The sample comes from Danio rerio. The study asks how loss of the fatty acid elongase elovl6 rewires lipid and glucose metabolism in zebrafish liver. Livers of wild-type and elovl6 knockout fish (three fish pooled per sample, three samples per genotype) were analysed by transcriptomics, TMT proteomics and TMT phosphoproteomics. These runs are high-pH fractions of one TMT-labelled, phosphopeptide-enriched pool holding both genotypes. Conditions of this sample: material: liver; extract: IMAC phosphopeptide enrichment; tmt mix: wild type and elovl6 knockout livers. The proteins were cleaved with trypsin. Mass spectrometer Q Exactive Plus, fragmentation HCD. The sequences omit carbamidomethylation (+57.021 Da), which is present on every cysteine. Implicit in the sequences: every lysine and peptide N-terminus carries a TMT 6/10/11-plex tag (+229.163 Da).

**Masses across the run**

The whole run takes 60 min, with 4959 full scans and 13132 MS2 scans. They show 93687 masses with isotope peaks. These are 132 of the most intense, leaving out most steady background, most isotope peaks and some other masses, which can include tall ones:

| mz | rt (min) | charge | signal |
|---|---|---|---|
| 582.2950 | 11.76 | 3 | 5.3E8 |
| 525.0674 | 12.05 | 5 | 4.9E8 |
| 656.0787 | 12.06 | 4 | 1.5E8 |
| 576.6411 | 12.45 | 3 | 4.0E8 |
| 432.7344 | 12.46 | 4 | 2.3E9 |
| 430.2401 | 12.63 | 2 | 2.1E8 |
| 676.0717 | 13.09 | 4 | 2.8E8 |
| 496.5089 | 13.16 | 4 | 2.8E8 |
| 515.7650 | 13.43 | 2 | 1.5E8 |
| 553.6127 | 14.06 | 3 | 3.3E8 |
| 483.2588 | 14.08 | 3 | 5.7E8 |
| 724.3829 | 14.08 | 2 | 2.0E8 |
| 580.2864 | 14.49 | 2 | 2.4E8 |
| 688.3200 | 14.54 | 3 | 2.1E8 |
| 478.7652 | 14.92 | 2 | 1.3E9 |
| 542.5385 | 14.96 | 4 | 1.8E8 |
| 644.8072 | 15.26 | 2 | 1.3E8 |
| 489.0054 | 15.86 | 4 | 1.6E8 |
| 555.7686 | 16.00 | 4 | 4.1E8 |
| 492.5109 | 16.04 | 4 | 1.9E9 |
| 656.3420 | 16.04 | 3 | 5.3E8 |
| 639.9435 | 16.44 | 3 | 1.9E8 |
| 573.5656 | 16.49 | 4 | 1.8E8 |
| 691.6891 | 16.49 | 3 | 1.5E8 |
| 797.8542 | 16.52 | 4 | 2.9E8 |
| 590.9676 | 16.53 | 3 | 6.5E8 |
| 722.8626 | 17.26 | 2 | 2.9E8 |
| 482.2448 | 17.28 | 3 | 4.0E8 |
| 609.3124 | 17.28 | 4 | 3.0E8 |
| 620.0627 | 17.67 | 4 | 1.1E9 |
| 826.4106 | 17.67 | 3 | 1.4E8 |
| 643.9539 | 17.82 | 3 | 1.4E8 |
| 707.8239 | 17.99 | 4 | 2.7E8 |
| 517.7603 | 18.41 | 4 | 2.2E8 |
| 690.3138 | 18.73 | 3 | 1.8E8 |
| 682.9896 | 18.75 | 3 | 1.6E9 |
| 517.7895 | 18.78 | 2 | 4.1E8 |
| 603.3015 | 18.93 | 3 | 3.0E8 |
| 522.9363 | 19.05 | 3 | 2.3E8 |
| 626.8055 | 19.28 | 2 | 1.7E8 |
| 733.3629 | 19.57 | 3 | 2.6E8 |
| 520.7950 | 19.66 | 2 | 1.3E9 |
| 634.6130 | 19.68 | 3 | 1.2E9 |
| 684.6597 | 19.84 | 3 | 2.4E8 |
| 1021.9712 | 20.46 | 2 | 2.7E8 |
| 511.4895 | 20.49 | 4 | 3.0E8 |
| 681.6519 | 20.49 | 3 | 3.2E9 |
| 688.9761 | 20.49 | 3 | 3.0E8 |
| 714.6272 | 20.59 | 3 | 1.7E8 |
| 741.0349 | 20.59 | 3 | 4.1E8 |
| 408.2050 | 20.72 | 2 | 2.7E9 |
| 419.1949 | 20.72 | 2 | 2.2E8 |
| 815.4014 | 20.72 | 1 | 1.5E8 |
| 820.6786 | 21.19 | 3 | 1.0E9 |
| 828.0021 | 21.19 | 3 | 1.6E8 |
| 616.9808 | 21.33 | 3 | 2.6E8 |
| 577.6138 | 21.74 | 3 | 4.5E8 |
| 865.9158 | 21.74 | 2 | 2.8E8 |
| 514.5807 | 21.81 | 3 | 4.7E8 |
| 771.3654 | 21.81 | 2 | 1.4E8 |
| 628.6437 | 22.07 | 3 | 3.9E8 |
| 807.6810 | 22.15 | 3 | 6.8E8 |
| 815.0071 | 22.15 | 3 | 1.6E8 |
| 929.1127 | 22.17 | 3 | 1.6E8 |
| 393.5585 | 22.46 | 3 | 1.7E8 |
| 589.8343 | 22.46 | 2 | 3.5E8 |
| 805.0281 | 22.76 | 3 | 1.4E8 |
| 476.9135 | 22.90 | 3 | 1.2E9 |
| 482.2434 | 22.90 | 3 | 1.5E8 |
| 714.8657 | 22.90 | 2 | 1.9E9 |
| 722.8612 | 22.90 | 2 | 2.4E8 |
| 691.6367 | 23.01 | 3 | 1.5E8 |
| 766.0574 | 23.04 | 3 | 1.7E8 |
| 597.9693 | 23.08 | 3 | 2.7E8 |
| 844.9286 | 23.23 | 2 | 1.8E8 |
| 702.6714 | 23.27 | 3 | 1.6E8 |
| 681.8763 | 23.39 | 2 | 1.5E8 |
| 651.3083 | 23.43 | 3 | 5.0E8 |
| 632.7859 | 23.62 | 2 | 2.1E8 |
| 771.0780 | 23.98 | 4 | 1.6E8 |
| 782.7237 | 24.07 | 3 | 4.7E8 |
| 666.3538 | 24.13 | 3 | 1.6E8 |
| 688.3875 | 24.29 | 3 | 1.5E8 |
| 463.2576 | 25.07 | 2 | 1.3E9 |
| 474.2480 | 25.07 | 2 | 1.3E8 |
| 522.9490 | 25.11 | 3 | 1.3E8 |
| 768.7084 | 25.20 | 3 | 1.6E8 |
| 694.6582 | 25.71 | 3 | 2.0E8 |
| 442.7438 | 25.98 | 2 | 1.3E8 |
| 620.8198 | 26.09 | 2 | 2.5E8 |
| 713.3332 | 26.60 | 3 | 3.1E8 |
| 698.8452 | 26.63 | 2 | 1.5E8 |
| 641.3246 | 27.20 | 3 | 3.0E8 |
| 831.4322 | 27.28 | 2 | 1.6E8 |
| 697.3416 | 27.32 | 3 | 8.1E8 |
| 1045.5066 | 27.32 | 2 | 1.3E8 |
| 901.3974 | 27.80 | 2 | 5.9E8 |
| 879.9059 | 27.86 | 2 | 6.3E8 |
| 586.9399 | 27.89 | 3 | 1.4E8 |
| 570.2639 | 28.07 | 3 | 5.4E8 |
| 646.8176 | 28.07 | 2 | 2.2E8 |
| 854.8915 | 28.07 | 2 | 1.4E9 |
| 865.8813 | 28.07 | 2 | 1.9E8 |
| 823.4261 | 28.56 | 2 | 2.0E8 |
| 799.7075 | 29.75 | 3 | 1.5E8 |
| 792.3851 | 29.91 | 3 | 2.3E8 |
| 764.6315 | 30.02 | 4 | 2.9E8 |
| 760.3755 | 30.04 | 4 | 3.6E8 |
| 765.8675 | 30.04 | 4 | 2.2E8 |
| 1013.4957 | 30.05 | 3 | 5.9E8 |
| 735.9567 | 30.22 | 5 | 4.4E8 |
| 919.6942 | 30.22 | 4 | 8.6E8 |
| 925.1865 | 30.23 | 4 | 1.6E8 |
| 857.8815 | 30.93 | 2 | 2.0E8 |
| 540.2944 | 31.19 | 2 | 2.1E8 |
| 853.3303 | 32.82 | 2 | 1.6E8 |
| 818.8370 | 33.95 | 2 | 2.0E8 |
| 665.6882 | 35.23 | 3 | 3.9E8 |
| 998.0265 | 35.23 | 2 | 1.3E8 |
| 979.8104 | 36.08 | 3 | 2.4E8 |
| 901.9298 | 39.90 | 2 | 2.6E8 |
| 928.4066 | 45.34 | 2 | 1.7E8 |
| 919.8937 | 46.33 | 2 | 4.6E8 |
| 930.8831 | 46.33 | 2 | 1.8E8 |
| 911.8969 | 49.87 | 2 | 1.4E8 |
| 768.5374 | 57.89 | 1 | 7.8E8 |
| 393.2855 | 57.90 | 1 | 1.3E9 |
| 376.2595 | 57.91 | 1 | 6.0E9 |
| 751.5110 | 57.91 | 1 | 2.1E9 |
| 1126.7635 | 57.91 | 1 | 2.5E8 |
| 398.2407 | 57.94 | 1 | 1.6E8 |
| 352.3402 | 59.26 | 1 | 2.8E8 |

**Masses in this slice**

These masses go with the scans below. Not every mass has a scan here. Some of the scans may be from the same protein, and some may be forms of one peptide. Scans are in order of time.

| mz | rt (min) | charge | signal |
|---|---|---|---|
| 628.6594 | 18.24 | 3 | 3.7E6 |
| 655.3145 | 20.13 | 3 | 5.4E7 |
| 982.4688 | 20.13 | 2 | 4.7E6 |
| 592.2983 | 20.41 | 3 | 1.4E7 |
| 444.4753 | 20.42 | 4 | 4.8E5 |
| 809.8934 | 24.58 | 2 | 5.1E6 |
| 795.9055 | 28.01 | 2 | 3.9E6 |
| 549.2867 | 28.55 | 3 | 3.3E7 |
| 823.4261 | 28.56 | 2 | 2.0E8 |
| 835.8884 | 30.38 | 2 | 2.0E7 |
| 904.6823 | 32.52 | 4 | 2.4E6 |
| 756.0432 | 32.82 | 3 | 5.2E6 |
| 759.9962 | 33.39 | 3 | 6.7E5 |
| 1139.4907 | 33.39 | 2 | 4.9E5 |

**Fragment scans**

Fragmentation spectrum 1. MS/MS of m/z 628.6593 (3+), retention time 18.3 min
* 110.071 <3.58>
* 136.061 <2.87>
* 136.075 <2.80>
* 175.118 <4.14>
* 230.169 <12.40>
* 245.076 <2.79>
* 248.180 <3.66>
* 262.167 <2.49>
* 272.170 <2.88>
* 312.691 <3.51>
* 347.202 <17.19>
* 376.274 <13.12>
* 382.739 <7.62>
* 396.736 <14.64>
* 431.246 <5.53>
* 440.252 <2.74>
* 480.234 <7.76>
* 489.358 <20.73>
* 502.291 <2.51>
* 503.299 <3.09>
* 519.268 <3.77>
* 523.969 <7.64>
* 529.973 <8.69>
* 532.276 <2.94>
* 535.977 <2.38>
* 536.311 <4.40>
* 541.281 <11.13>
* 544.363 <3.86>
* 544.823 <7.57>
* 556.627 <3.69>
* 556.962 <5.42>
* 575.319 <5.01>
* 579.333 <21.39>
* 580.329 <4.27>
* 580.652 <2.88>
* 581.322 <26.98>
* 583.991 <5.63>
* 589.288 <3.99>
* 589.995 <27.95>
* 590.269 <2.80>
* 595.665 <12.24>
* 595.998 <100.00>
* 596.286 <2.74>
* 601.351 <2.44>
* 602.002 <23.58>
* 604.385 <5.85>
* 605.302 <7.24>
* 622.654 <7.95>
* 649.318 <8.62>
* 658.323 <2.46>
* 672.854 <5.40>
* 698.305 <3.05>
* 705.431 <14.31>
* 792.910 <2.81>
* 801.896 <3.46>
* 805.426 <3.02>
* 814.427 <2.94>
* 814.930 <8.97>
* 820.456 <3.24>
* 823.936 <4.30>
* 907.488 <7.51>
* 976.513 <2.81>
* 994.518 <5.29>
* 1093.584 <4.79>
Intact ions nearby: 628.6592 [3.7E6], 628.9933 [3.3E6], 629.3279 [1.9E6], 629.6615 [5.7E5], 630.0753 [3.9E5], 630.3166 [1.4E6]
Assigned peaks:
m/z 376.274: y1 +K
m/z 489.358: y2 +L
m/z 604.385: y3 +D
m/z 705.431: y4 +T
m/z 820.456: y5 +D
m/z 907.488: y6 +S
m/z 994.518: y7 +S
m/z 1093.584: y8 +V
m/z 262.167: b2^2 +HR
m/z 312.691: b3^2 +T
m/z 590.269: b8^2
m/z 698.305: b10^2 +TD
m/z 976.513: y7-H2O
m/z 347.202: b4-H3PO4^2
m/z 396.736: b5-H3PO4^2
m/z 440.252: b6-H3PO4^2
m/z 480.234: b6-H2O^2
m/z 541.281: b8-H3PO4^2
m/z 649.318: b10-H3PO4^2
m/z 595.998: prec-H3PO4^3
m/z 622.654: prec-H2O^3
m/z 110.071: imm. H
m/z 230.169: cleaved tag
Ranking: {"HRTS(+79.97)VSSDTDLK": 0.95}

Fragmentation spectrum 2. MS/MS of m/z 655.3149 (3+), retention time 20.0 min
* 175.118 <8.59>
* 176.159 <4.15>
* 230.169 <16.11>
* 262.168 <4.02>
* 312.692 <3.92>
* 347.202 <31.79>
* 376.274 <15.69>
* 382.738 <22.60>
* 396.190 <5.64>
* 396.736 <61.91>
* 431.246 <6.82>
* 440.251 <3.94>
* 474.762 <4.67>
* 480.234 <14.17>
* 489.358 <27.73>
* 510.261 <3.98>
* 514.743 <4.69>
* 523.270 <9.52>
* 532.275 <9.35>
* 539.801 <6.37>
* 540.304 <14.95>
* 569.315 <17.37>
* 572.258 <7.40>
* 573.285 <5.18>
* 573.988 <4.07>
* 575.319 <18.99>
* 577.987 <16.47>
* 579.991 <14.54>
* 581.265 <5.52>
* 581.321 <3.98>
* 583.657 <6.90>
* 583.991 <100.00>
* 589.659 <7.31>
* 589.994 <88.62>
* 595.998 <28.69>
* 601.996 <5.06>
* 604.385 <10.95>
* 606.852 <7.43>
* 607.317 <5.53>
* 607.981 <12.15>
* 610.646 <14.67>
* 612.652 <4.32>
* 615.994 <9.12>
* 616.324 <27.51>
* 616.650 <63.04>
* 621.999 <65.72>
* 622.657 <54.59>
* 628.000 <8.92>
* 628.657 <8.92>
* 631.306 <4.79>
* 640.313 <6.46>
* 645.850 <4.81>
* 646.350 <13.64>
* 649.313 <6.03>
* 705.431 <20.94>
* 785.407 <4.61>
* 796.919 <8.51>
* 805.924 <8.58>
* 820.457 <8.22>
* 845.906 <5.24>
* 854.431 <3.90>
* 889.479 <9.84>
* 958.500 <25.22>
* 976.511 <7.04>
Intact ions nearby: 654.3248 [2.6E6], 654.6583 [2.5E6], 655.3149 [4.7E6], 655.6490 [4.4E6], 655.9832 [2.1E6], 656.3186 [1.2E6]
Relative to scan 1, the neutral mass is about 79.97 Da heavier. The peaks in common include scan 1's b2^2, b3^2, y1, y2, y3, y4 and y5.
Assigned peaks:
m/z 376.274: y1 +K
m/z 489.358: y2 +L
m/z 604.385: y3 +D
m/z 705.431: y4 +T
m/z 820.457: y5 +D
m/z 262.168: b2^2 +HR
m/z 312.692: b3^2 +T
m/z 396.190: b4^2 +S(+79.97)
m/z 889.479: y6-H3PO4
m/z 976.511: y7-H3PO4
m/z 347.202: b4-H3PO4^2
m/z 396.736: b5-H3PO4^2
m/z 440.251: b6-H3PO4^2
m/z 480.234: b6-H2O^2
m/z 581.265: b8-H3PO4^2
m/z 622.657: prec-H3PO4^3
m/z 649.313: prec-H2O^3
m/z 230.169: cleaved tag
Ranking: {"HRTS(+79.97)VSS(+79.97)DTDLK": 0.65, "HRTS(+79.97)VS(+79.97)SDTDLK": 0.35}
The doubt is over which residue is modified.

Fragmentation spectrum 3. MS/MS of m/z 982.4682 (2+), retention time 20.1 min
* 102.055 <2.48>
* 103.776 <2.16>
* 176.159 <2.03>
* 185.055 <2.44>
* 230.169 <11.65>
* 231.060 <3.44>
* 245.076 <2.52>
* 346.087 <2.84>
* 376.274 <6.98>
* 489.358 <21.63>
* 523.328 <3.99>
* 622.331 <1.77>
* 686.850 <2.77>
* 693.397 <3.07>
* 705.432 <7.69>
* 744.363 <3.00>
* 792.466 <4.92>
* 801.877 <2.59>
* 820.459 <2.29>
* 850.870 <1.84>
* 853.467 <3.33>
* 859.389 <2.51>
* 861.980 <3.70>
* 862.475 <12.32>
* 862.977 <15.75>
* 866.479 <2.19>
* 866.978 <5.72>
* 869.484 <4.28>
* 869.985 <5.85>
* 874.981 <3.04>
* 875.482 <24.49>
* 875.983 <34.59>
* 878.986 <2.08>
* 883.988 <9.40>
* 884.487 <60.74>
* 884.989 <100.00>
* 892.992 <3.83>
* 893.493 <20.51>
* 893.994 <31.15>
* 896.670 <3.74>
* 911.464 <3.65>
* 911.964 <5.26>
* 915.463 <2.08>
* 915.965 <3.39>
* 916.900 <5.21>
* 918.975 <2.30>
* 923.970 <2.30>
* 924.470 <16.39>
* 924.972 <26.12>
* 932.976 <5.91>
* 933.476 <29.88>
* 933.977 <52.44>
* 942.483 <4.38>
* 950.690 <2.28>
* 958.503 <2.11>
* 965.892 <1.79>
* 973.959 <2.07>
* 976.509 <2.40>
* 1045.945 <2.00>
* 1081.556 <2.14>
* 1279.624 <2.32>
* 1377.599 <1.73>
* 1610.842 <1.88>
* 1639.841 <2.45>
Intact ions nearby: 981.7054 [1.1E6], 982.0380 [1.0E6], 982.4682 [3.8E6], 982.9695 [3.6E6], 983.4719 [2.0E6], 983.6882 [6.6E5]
Assigned peaks:
m/z 376.274: y1 +K
m/z 489.358: y2 +L
m/z 705.432: y4 +TD
m/z 820.459: y5 +D
m/z 523.328: b2 +HR
m/z 976.509: y7-H3PO4
m/z 693.397: b4-H3PO4
m/z 792.466: b5-H3PO4
m/z 1377.599: b10-H3PO4
m/z 933.476: prec-H3PO4^2
m/z 973.959: prec-NH3^2
m/z 230.169: cleaved tag
m/z 933.977: prec-H3PO4^2 13C
Ranking: {"HRTS(+79.97)VSS(+79.97)DTDLK": 0.40, "HRTS(+79.97)VS(+79.97)SDTDLK": 0.20, "HRT(+79.97)SVSS(+79.97)DTDLK": 0.20, "HRT(+79.97)SVS(+79.97)SDTDLK": 0.10}
The doubt is over which residue is modified.

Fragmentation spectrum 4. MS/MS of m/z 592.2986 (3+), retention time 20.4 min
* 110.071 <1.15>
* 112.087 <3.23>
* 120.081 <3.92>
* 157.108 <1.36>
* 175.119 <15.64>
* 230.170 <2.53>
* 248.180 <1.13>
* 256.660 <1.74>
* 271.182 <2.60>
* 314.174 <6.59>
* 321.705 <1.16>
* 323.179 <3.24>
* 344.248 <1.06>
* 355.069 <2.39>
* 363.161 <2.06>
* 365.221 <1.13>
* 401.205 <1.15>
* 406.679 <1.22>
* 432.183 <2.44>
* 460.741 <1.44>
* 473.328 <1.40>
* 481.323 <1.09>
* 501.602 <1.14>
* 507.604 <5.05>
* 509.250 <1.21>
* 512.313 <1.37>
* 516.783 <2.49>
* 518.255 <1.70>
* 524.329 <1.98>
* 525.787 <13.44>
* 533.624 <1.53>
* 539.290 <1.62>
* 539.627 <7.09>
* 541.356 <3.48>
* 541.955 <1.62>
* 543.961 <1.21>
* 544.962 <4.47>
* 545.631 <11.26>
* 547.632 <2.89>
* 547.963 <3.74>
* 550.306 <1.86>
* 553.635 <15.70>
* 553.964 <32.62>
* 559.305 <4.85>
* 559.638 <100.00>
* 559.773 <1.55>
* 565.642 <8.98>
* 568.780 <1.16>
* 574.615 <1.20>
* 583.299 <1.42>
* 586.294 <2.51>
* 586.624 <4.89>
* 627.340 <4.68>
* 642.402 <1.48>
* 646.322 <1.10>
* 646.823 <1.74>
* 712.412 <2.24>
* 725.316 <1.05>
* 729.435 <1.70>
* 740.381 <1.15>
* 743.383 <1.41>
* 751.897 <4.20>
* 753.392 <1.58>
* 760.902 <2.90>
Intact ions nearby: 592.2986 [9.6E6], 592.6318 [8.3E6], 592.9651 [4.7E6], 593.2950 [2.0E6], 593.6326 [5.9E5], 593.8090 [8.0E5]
Assigned peaks:
m/z 175.119: y1 +R
m/z 541.356: y4 +PLR
m/z 271.182: y4^2
m/z 642.402: y5 +T
m/z 321.705: y5^2
m/z 729.435: y6 +S
m/z 365.221: y6^2
m/z 525.787: y9^2 +SSF
m/z 583.299: y10^2 +D
m/z 725.316: b4
m/z 363.161: b4^2
m/z 406.679: b5^2 +S
m/z 157.108: y1-H2O
m/z 524.329: y4-NH3
m/z 712.412: y6-NH3
m/z 516.783: y9-H2O^2
m/z 646.322: y12-H3PO4^2
m/z 512.313: b3-H3PO4
m/z 256.660: b3-H3PO4^2
m/z 627.340: b4-H3PO4
m/z 314.174: b4-H3PO4^2
m/z 401.205: b6-H3PO4^2
m/z 518.255: b8-H3PO4^2
m/z 568.780: b9-H3PO4^2
m/z 751.897: b12-H3PO4^2
m/z 559.638: prec-H3PO4^3
m/z 586.294: prec-H2O^3
m/z 586.624: prec-NH3^3
m/z 112.087: imm. R-NH3
m/z 120.081: imm. F
m/z 230.170: cleaved tag
m/z 646.823: y12-H3PO4^2 13C
Ranking: {"RGS(+79.97)DSSFSTPLRR": 0.99}

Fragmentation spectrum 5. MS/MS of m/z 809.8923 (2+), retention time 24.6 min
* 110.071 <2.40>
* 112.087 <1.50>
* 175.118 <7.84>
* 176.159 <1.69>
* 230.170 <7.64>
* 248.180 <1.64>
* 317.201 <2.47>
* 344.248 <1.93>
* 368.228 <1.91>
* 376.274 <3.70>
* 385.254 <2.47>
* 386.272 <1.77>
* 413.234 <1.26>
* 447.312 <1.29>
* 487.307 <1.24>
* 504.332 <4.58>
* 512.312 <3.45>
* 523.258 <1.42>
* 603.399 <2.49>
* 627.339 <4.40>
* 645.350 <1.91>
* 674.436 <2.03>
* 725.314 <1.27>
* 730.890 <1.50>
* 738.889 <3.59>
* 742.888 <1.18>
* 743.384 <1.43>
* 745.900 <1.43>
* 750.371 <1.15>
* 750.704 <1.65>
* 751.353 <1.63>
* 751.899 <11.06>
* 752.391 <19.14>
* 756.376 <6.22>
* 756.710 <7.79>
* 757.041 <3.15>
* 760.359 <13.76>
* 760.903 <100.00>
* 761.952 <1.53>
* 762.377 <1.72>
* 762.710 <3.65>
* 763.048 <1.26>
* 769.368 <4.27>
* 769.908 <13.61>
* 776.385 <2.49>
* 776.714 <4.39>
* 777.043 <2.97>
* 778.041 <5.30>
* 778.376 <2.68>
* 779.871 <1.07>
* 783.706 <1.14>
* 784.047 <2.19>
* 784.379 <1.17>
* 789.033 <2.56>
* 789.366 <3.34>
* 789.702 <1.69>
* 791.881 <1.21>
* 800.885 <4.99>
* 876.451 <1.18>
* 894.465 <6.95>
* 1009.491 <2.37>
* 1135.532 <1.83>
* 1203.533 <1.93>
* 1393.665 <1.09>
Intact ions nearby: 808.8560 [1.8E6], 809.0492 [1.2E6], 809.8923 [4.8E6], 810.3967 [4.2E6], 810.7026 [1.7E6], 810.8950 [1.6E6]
Relative to scan 4, the neutral mass is about 156.10 Da lighter. Recurring here: scan 4's b4 and y1. Shifted by that mass: scan 4's y4 to 385.254 (y3 here).
Assigned peaks:
m/z 175.118: y1 +R
m/z 385.254: y3 +PL
m/z 894.465: y8
m/z 1009.491: y9 +D
m/z 386.272: b1 +R
m/z 725.314: b4 +GS(+79.97)D
m/z 368.228: y3-NH3
m/z 876.451: y8-H2O
m/z 1135.532: y11-H3PO4
m/z 512.312: b3-H3PO4
m/z 627.339: b4-H3PO4
m/z 760.903: prec-H3PO4^2
m/z 800.885: prec-H2O^2
m/z 112.087: imm. R-NH3
m/z 230.170: cleaved tag
Ranking: {"RGS(+79.97)DSSFSTPLR": 0.90}

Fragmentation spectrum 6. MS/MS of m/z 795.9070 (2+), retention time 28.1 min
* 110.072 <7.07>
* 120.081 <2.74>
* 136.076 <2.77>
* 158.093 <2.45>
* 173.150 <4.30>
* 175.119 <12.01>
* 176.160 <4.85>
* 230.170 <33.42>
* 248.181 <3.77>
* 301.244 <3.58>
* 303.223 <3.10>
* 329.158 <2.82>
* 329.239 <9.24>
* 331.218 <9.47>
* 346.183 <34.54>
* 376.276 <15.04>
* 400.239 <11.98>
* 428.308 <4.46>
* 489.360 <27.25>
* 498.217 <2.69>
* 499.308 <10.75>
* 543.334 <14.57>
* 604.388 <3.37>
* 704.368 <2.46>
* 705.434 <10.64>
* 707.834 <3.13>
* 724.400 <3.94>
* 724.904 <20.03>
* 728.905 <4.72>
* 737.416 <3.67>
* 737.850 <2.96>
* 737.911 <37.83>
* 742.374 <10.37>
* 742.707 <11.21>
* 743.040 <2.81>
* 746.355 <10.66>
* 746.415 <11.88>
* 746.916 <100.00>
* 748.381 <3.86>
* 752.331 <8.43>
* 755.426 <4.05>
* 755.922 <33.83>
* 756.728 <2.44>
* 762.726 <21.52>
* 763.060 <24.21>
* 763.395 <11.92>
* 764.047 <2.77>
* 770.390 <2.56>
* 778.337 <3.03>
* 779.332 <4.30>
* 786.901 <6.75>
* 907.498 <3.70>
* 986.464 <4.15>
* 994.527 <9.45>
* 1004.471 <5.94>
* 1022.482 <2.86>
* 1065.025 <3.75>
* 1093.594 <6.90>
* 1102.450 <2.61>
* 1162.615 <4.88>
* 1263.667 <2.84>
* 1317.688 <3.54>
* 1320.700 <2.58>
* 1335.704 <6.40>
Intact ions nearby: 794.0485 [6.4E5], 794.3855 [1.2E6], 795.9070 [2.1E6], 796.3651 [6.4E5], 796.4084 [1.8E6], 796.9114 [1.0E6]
Against scan 1, this peptide measures about 293.16 Da lighter. The peaks in common include scan 1's y1, y2, y3, y4, y6, y7 and y8.
Assigned peaks:
m/z 376.276: y1 +K
m/z 489.360: y2 +L
m/z 604.388: y3 +D
m/z 705.434: y4 +T
m/z 907.498: y6 +SD
m/z 994.527: y7 +S
m/z 1093.594: y8 +V
m/z 331.218: b1 +T
m/z 498.217: b2 +S(+79.97)
m/z 1102.450: b8
m/z 1162.615: y9-H3PO4
m/z 400.239: b2-H3PO4
m/z 499.308: b3-H3PO4
m/z 1004.471: b8-H3PO4
m/z 303.223: a1
m/z 746.916: prec-H3PO4^2
m/z 786.901: prec-H2O^2
m/z 230.170: cleaved tag
Ranking: {"TS(+79.97)VSSDTDLK": 0.99}

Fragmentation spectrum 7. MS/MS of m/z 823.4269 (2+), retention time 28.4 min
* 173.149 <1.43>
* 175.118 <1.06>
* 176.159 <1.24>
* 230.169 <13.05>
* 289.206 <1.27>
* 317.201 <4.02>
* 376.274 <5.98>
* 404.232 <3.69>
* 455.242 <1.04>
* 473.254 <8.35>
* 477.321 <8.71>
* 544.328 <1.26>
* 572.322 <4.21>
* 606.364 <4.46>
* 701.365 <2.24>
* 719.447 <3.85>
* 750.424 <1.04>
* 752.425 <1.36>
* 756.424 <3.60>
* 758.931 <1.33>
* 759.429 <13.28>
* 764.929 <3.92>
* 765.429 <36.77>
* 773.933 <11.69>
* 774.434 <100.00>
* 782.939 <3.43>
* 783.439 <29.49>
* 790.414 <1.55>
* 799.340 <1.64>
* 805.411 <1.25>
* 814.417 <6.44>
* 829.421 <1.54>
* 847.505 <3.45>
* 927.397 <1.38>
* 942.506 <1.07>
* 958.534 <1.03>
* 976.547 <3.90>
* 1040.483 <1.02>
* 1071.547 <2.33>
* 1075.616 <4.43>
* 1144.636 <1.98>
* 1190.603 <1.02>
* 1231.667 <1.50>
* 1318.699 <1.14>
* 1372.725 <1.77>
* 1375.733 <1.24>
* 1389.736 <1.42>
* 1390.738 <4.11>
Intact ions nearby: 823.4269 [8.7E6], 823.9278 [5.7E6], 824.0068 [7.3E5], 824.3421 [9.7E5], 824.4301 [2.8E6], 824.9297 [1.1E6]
Assigned peaks:
m/z 376.274: y1 +K
m/z 477.321: y2 +T
m/z 606.364: y3 +E
m/z 719.447: y4 +L
m/z 847.505: y5 +Q
m/z 976.547: y6 +E
m/z 1075.616: y7 +V
m/z 317.201: b1 +S
m/z 404.232: b2 +S
m/z 799.340: b5 +S(+79.97)VE
m/z 927.397: b6 +Q
m/z 1040.483: b7 +L
m/z 958.534: y6-H2O
m/z 1144.636: y8-H3PO4
m/z 1231.667: y9-H3PO4
m/z 473.254: b3-H3PO4
m/z 572.322: b4-H3PO4
m/z 701.365: b5-H3PO4
m/z 829.421: b6-H3PO4
m/z 942.506: b7-H3PO4
m/z 1071.547: b8-H3PO4
m/z 289.206: a1
m/z 774.434: prec-H3PO4^2
m/z 814.417: prec-H2O^2
m/z 230.169: cleaved tag
Ranking: {"SSS(+79.97)VEQLETK": 0.98}

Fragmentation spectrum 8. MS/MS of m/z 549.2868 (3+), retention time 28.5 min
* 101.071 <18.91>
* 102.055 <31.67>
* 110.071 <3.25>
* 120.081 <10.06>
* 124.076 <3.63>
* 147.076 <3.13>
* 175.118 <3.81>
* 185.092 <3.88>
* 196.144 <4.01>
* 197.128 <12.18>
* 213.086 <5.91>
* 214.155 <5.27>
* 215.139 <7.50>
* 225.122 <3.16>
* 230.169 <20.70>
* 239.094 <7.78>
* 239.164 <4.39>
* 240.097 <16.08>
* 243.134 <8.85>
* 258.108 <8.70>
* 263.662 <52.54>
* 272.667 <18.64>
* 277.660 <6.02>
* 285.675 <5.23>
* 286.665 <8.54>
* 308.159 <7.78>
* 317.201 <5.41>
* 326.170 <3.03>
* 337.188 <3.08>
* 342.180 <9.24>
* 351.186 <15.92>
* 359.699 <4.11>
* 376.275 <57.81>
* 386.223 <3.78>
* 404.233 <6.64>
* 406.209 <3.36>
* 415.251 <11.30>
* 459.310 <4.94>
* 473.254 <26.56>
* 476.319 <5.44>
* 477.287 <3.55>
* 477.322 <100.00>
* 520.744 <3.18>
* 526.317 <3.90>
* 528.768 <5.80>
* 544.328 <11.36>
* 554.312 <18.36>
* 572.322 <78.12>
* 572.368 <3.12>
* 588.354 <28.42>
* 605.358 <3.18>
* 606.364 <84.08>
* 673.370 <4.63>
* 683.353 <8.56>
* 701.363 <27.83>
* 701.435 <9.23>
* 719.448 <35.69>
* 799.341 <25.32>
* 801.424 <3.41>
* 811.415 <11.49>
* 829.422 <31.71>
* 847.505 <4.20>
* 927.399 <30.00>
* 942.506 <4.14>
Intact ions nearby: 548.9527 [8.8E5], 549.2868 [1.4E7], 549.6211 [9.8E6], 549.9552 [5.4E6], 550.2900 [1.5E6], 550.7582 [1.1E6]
Same neutral mass as scan 7, at another charge and at about the same time. Shared peaks include that scan's b2, b5, b6, y1, y2, y3, y4 and y5.
Assigned peaks:
m/z 376.275: y1 +K
m/z 477.322: y2 +T
m/z 239.164: y2^2
m/z 606.364: y3 +E
m/z 719.448: y4 +L
m/z 847.505: y5 +Q
m/z 317.201: b1 +S
m/z 404.233: b2 +S
m/z 799.341: b5 +S(+79.97)VE
m/z 927.399: b6 +Q
m/z 459.310: y2-H2O
m/z 588.354: y3-H2O
m/z 701.435: y4-H2O
m/z 415.251: y5-H2O^2
m/z 386.223: b2-H2O
m/z 473.254: b3-H3PO4
m/z 572.322: b4-H3PO4
m/z 701.363: b5-H3PO4
m/z 829.422: b6-H3PO4
m/z 942.506: b7-H3PO4
m/z 215.139: internal LE-CO
m/z 225.122: internal LE-H2O
m/z 240.097: internal EQ-H2O
m/z 243.134: internal LE
m/z 258.108: internal EQ
m/z 101.071: imm. Q
m/z 102.055: imm. E
m/z 230.169: cleaved tag
Ranking: {"SSS(+79.97)VEQLETK": 0.95}

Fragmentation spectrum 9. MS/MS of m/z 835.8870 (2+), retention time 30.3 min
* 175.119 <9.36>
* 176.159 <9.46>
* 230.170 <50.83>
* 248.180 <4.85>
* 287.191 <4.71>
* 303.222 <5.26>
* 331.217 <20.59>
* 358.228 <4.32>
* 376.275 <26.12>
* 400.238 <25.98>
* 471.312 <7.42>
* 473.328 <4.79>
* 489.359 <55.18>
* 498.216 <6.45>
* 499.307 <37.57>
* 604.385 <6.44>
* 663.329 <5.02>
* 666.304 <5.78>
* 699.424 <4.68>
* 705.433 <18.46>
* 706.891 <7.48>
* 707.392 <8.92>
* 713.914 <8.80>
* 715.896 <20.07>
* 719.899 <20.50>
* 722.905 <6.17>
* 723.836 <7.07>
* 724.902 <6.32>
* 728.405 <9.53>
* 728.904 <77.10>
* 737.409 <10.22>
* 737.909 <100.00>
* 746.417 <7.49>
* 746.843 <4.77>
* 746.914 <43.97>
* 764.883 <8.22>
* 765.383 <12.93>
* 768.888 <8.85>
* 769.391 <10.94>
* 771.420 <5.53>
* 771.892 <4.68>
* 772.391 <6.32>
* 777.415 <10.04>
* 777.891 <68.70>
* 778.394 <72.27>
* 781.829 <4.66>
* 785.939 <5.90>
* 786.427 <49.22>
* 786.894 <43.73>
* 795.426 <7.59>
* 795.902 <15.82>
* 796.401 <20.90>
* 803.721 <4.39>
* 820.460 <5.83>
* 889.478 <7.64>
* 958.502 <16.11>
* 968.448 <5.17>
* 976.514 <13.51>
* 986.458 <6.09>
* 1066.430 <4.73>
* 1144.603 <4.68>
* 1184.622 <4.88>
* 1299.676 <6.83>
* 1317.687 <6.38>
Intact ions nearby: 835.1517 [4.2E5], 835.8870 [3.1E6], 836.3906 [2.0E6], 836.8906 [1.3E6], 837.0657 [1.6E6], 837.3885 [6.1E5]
Compared with scan 6, the neutral mass is about 79.96 Da heavier. Shared peaks include that scan's b1, b2, y1, y2, y3 and y4.
Assigned peaks:
m/z 376.275: y1 +K
m/z 489.359: y2 +L
m/z 604.385: y3 +D
m/z 705.433: y4 +T
m/z 820.460: y5 +D
m/z 331.217: b1 +T
m/z 498.216: b2 +S(+79.97)
m/z 889.478: y6-H3PO4
m/z 976.514: y7-H3PO4
m/z 400.238: b2-H3PO4
m/z 499.307: b3-H3PO4
m/z 666.304: b4-H2O
m/z 303.222: a1
m/z 786.894: prec-H3PO4^2
m/z 230.170: cleaved tag
Ranking: {"TS(+79.97)VSS(+79.97)DTDLK": 0.65, "TS(+79.97)VS(+79.97)SDTDLK": 0.30}
The doubt is over which residue is modified.

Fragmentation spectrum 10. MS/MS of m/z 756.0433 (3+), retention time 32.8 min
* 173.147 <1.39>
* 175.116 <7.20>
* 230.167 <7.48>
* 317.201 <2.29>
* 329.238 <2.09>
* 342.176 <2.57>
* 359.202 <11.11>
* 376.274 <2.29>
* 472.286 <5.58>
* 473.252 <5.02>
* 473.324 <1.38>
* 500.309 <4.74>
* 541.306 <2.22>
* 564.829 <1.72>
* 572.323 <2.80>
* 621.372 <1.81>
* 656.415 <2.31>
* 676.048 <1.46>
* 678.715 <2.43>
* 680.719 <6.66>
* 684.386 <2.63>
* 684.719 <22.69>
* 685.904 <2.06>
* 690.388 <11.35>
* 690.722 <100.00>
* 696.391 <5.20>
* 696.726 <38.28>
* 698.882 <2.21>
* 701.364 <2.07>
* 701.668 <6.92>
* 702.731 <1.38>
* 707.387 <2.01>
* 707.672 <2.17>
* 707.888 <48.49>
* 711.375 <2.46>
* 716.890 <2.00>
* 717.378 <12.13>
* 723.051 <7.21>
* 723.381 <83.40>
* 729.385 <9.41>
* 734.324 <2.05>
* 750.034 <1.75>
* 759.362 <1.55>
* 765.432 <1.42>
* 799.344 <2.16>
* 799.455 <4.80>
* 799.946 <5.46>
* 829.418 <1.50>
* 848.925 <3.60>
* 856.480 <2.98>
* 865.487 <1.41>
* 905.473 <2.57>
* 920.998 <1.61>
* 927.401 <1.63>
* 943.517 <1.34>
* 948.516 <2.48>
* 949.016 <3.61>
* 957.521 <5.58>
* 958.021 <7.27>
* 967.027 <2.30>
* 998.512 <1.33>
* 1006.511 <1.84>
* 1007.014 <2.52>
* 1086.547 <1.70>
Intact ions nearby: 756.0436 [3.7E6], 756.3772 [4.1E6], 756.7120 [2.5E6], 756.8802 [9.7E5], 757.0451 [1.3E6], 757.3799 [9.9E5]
Against scan 7, this peptide measures about 620.27 Da heavier. Recurring here: scan 7's b1, b5 and b6.
Assigned peaks:
m/z 175.116: y1 +R
m/z 359.202: y3 +PS
m/z 472.286: y4 +L
m/z 317.201: b1 +S
m/z 799.344: b5
m/z 927.401: b6 +Q
m/z 342.176: y3-NH3
m/z 541.306: y5-H3PO4
m/z 500.309: y7-H3PO4^2
m/z 564.829: y8-H3PO4^2
m/z 621.372: y9-H3PO4^2
m/z 799.455: y12-H3PO4^2
m/z 473.252: b3-H3PO4
m/z 572.323: b4-H3PO4
m/z 701.364: b5-H3PO4
m/z 829.418: b6-H3PO4
m/z 765.432: b10-H3PO4^2
m/z 848.925: b11-H3PO4^2
m/z 905.473: b12-H3PO4^2
m/z 723.381: prec-H3PO4^3
m/z 750.034: prec-H2O^3
m/z 230.167: cleaved tag
Ranking: {"SSS(+79.97)VEQLETKS(+79.97)LPSR": 0.60, "SS(+79.97)SVEQLETKS(+79.97)LPSR": 0.35}
The doubt is over which residue is modified.

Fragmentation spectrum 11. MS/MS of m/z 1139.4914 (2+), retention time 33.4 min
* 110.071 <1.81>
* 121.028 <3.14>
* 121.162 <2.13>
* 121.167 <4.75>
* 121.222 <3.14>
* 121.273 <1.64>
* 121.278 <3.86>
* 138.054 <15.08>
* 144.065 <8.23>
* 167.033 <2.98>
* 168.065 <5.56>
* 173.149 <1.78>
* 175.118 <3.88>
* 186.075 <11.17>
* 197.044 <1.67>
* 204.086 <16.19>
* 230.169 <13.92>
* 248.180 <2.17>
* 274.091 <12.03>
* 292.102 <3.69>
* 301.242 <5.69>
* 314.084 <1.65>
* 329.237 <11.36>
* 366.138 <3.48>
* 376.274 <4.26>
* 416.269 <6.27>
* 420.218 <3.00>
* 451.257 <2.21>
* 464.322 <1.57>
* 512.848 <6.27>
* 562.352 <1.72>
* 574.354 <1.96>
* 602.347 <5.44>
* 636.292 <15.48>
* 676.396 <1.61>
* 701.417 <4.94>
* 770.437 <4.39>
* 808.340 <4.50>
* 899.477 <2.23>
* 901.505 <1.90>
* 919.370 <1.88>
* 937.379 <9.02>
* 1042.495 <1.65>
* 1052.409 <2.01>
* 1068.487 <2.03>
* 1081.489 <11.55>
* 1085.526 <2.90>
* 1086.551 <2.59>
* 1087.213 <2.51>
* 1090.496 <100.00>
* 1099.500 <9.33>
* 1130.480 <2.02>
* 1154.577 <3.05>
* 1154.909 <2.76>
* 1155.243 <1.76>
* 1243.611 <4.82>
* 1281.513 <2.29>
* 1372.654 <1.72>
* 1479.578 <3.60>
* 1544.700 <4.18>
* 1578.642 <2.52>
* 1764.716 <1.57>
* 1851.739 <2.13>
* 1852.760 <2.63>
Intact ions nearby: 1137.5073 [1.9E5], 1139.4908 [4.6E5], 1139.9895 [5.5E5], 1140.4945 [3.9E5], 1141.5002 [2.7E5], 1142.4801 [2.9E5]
Assigned peaks:
m/z 175.118: y1 +R
m/z 420.218: y4 +TSG
m/z 636.292: y6 +SE
m/z 808.340: y8 +GD
m/z 937.379: y9 +E
m/z 1052.409: y10 +D
m/z 1281.513: y12 +TQ
m/z 329.237: b1 +V
m/z 416.269: b2 +S
m/z 602.347: b3 +W
m/z 701.417: b4 +V
m/z 919.370: y9-H2O
m/z 1479.578: y14-H3PO4
m/z 1578.642: y15-H3PO4
m/z 1764.716: y16-H3PO4
m/z 1851.739: y17-H3PO4
m/z 770.437: b5-H3PO4
m/z 899.477: b6-H3PO4
m/z 1243.611: b9-H3PO4
m/z 1372.654: b10-H3PO4
m/z 1544.700: b12-H3PO4
m/z 301.242: a1
m/z 574.354: a3
m/z 1090.496: prec-H3PO4^2
m/z 1130.480: prec-H2O^2
m/z 230.169: cleaved tag
Ranking: {"VSWVS(+79.97)ETQDEGDSETSGR": 0.98}

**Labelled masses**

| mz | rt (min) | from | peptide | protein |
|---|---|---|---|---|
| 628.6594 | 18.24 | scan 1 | HRTS(+79.97)VSSDTDLK | nherf1b |
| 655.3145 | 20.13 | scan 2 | HRTS(+79.97)VSS(+79.97)DTDLK (site uncertain) | nherf1b |
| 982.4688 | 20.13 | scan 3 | HRTS(+79.97)VSS(+79.97)DTDLK (site uncertain) | nherf1b |
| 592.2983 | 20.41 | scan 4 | RGS(+79.97)DSSFSTPLRR | myh11b |
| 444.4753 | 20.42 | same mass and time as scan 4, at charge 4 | RGS(+79.97)DSSFSTPLRR | myh11b |
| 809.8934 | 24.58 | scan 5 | RGS(+79.97)DSSFSTPLR | myh11b |
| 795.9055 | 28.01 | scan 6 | TS(+79.97)VSSDTDLK | nherf1b |
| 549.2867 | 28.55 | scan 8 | SSS(+79.97)VEQLETK | ptpn3 |
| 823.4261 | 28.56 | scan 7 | SSS(+79.97)VEQLETK | ptpn3 |
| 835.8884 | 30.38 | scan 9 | TS(+79.97)VSS(+79.97)DTDLK (site uncertain) | nherf1b |
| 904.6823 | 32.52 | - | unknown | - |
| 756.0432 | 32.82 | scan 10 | SSS(+79.97)VEQLETKS(+79.97)LPSR (site uncertain) | ptpn3 |
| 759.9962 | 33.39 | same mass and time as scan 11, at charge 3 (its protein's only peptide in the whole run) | VSWVS(+79.97)ETQDEGDSETSGR | mast3a (rests on one peptide) |
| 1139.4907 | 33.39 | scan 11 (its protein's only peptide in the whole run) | VSWVS(+79.97)ETQDEGDSETSGR | mast3a (rests on one peptide) |

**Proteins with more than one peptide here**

- Scans 1, 2, 3, 6 and 9: 2 peptides of Na(+)/H(+) exchange regulatory cofactor NHE-RF (nherf1b, A0A8M2BLP8). These scans cover residues 154-165 of its 373 residues.
- Scans 4 and 5: 2 peptides of Myosin-11 isoform X1 (myh11b, A0A8M6Z539). These scans cover residues 1945-1957 of its 2005 residues.
- Scans 7, 8 and 10: 2 peptides of protein-tyrosine-phosphatase (ptpn3, F1QLN8). These scans cover residues 341-355 of its 839 residues.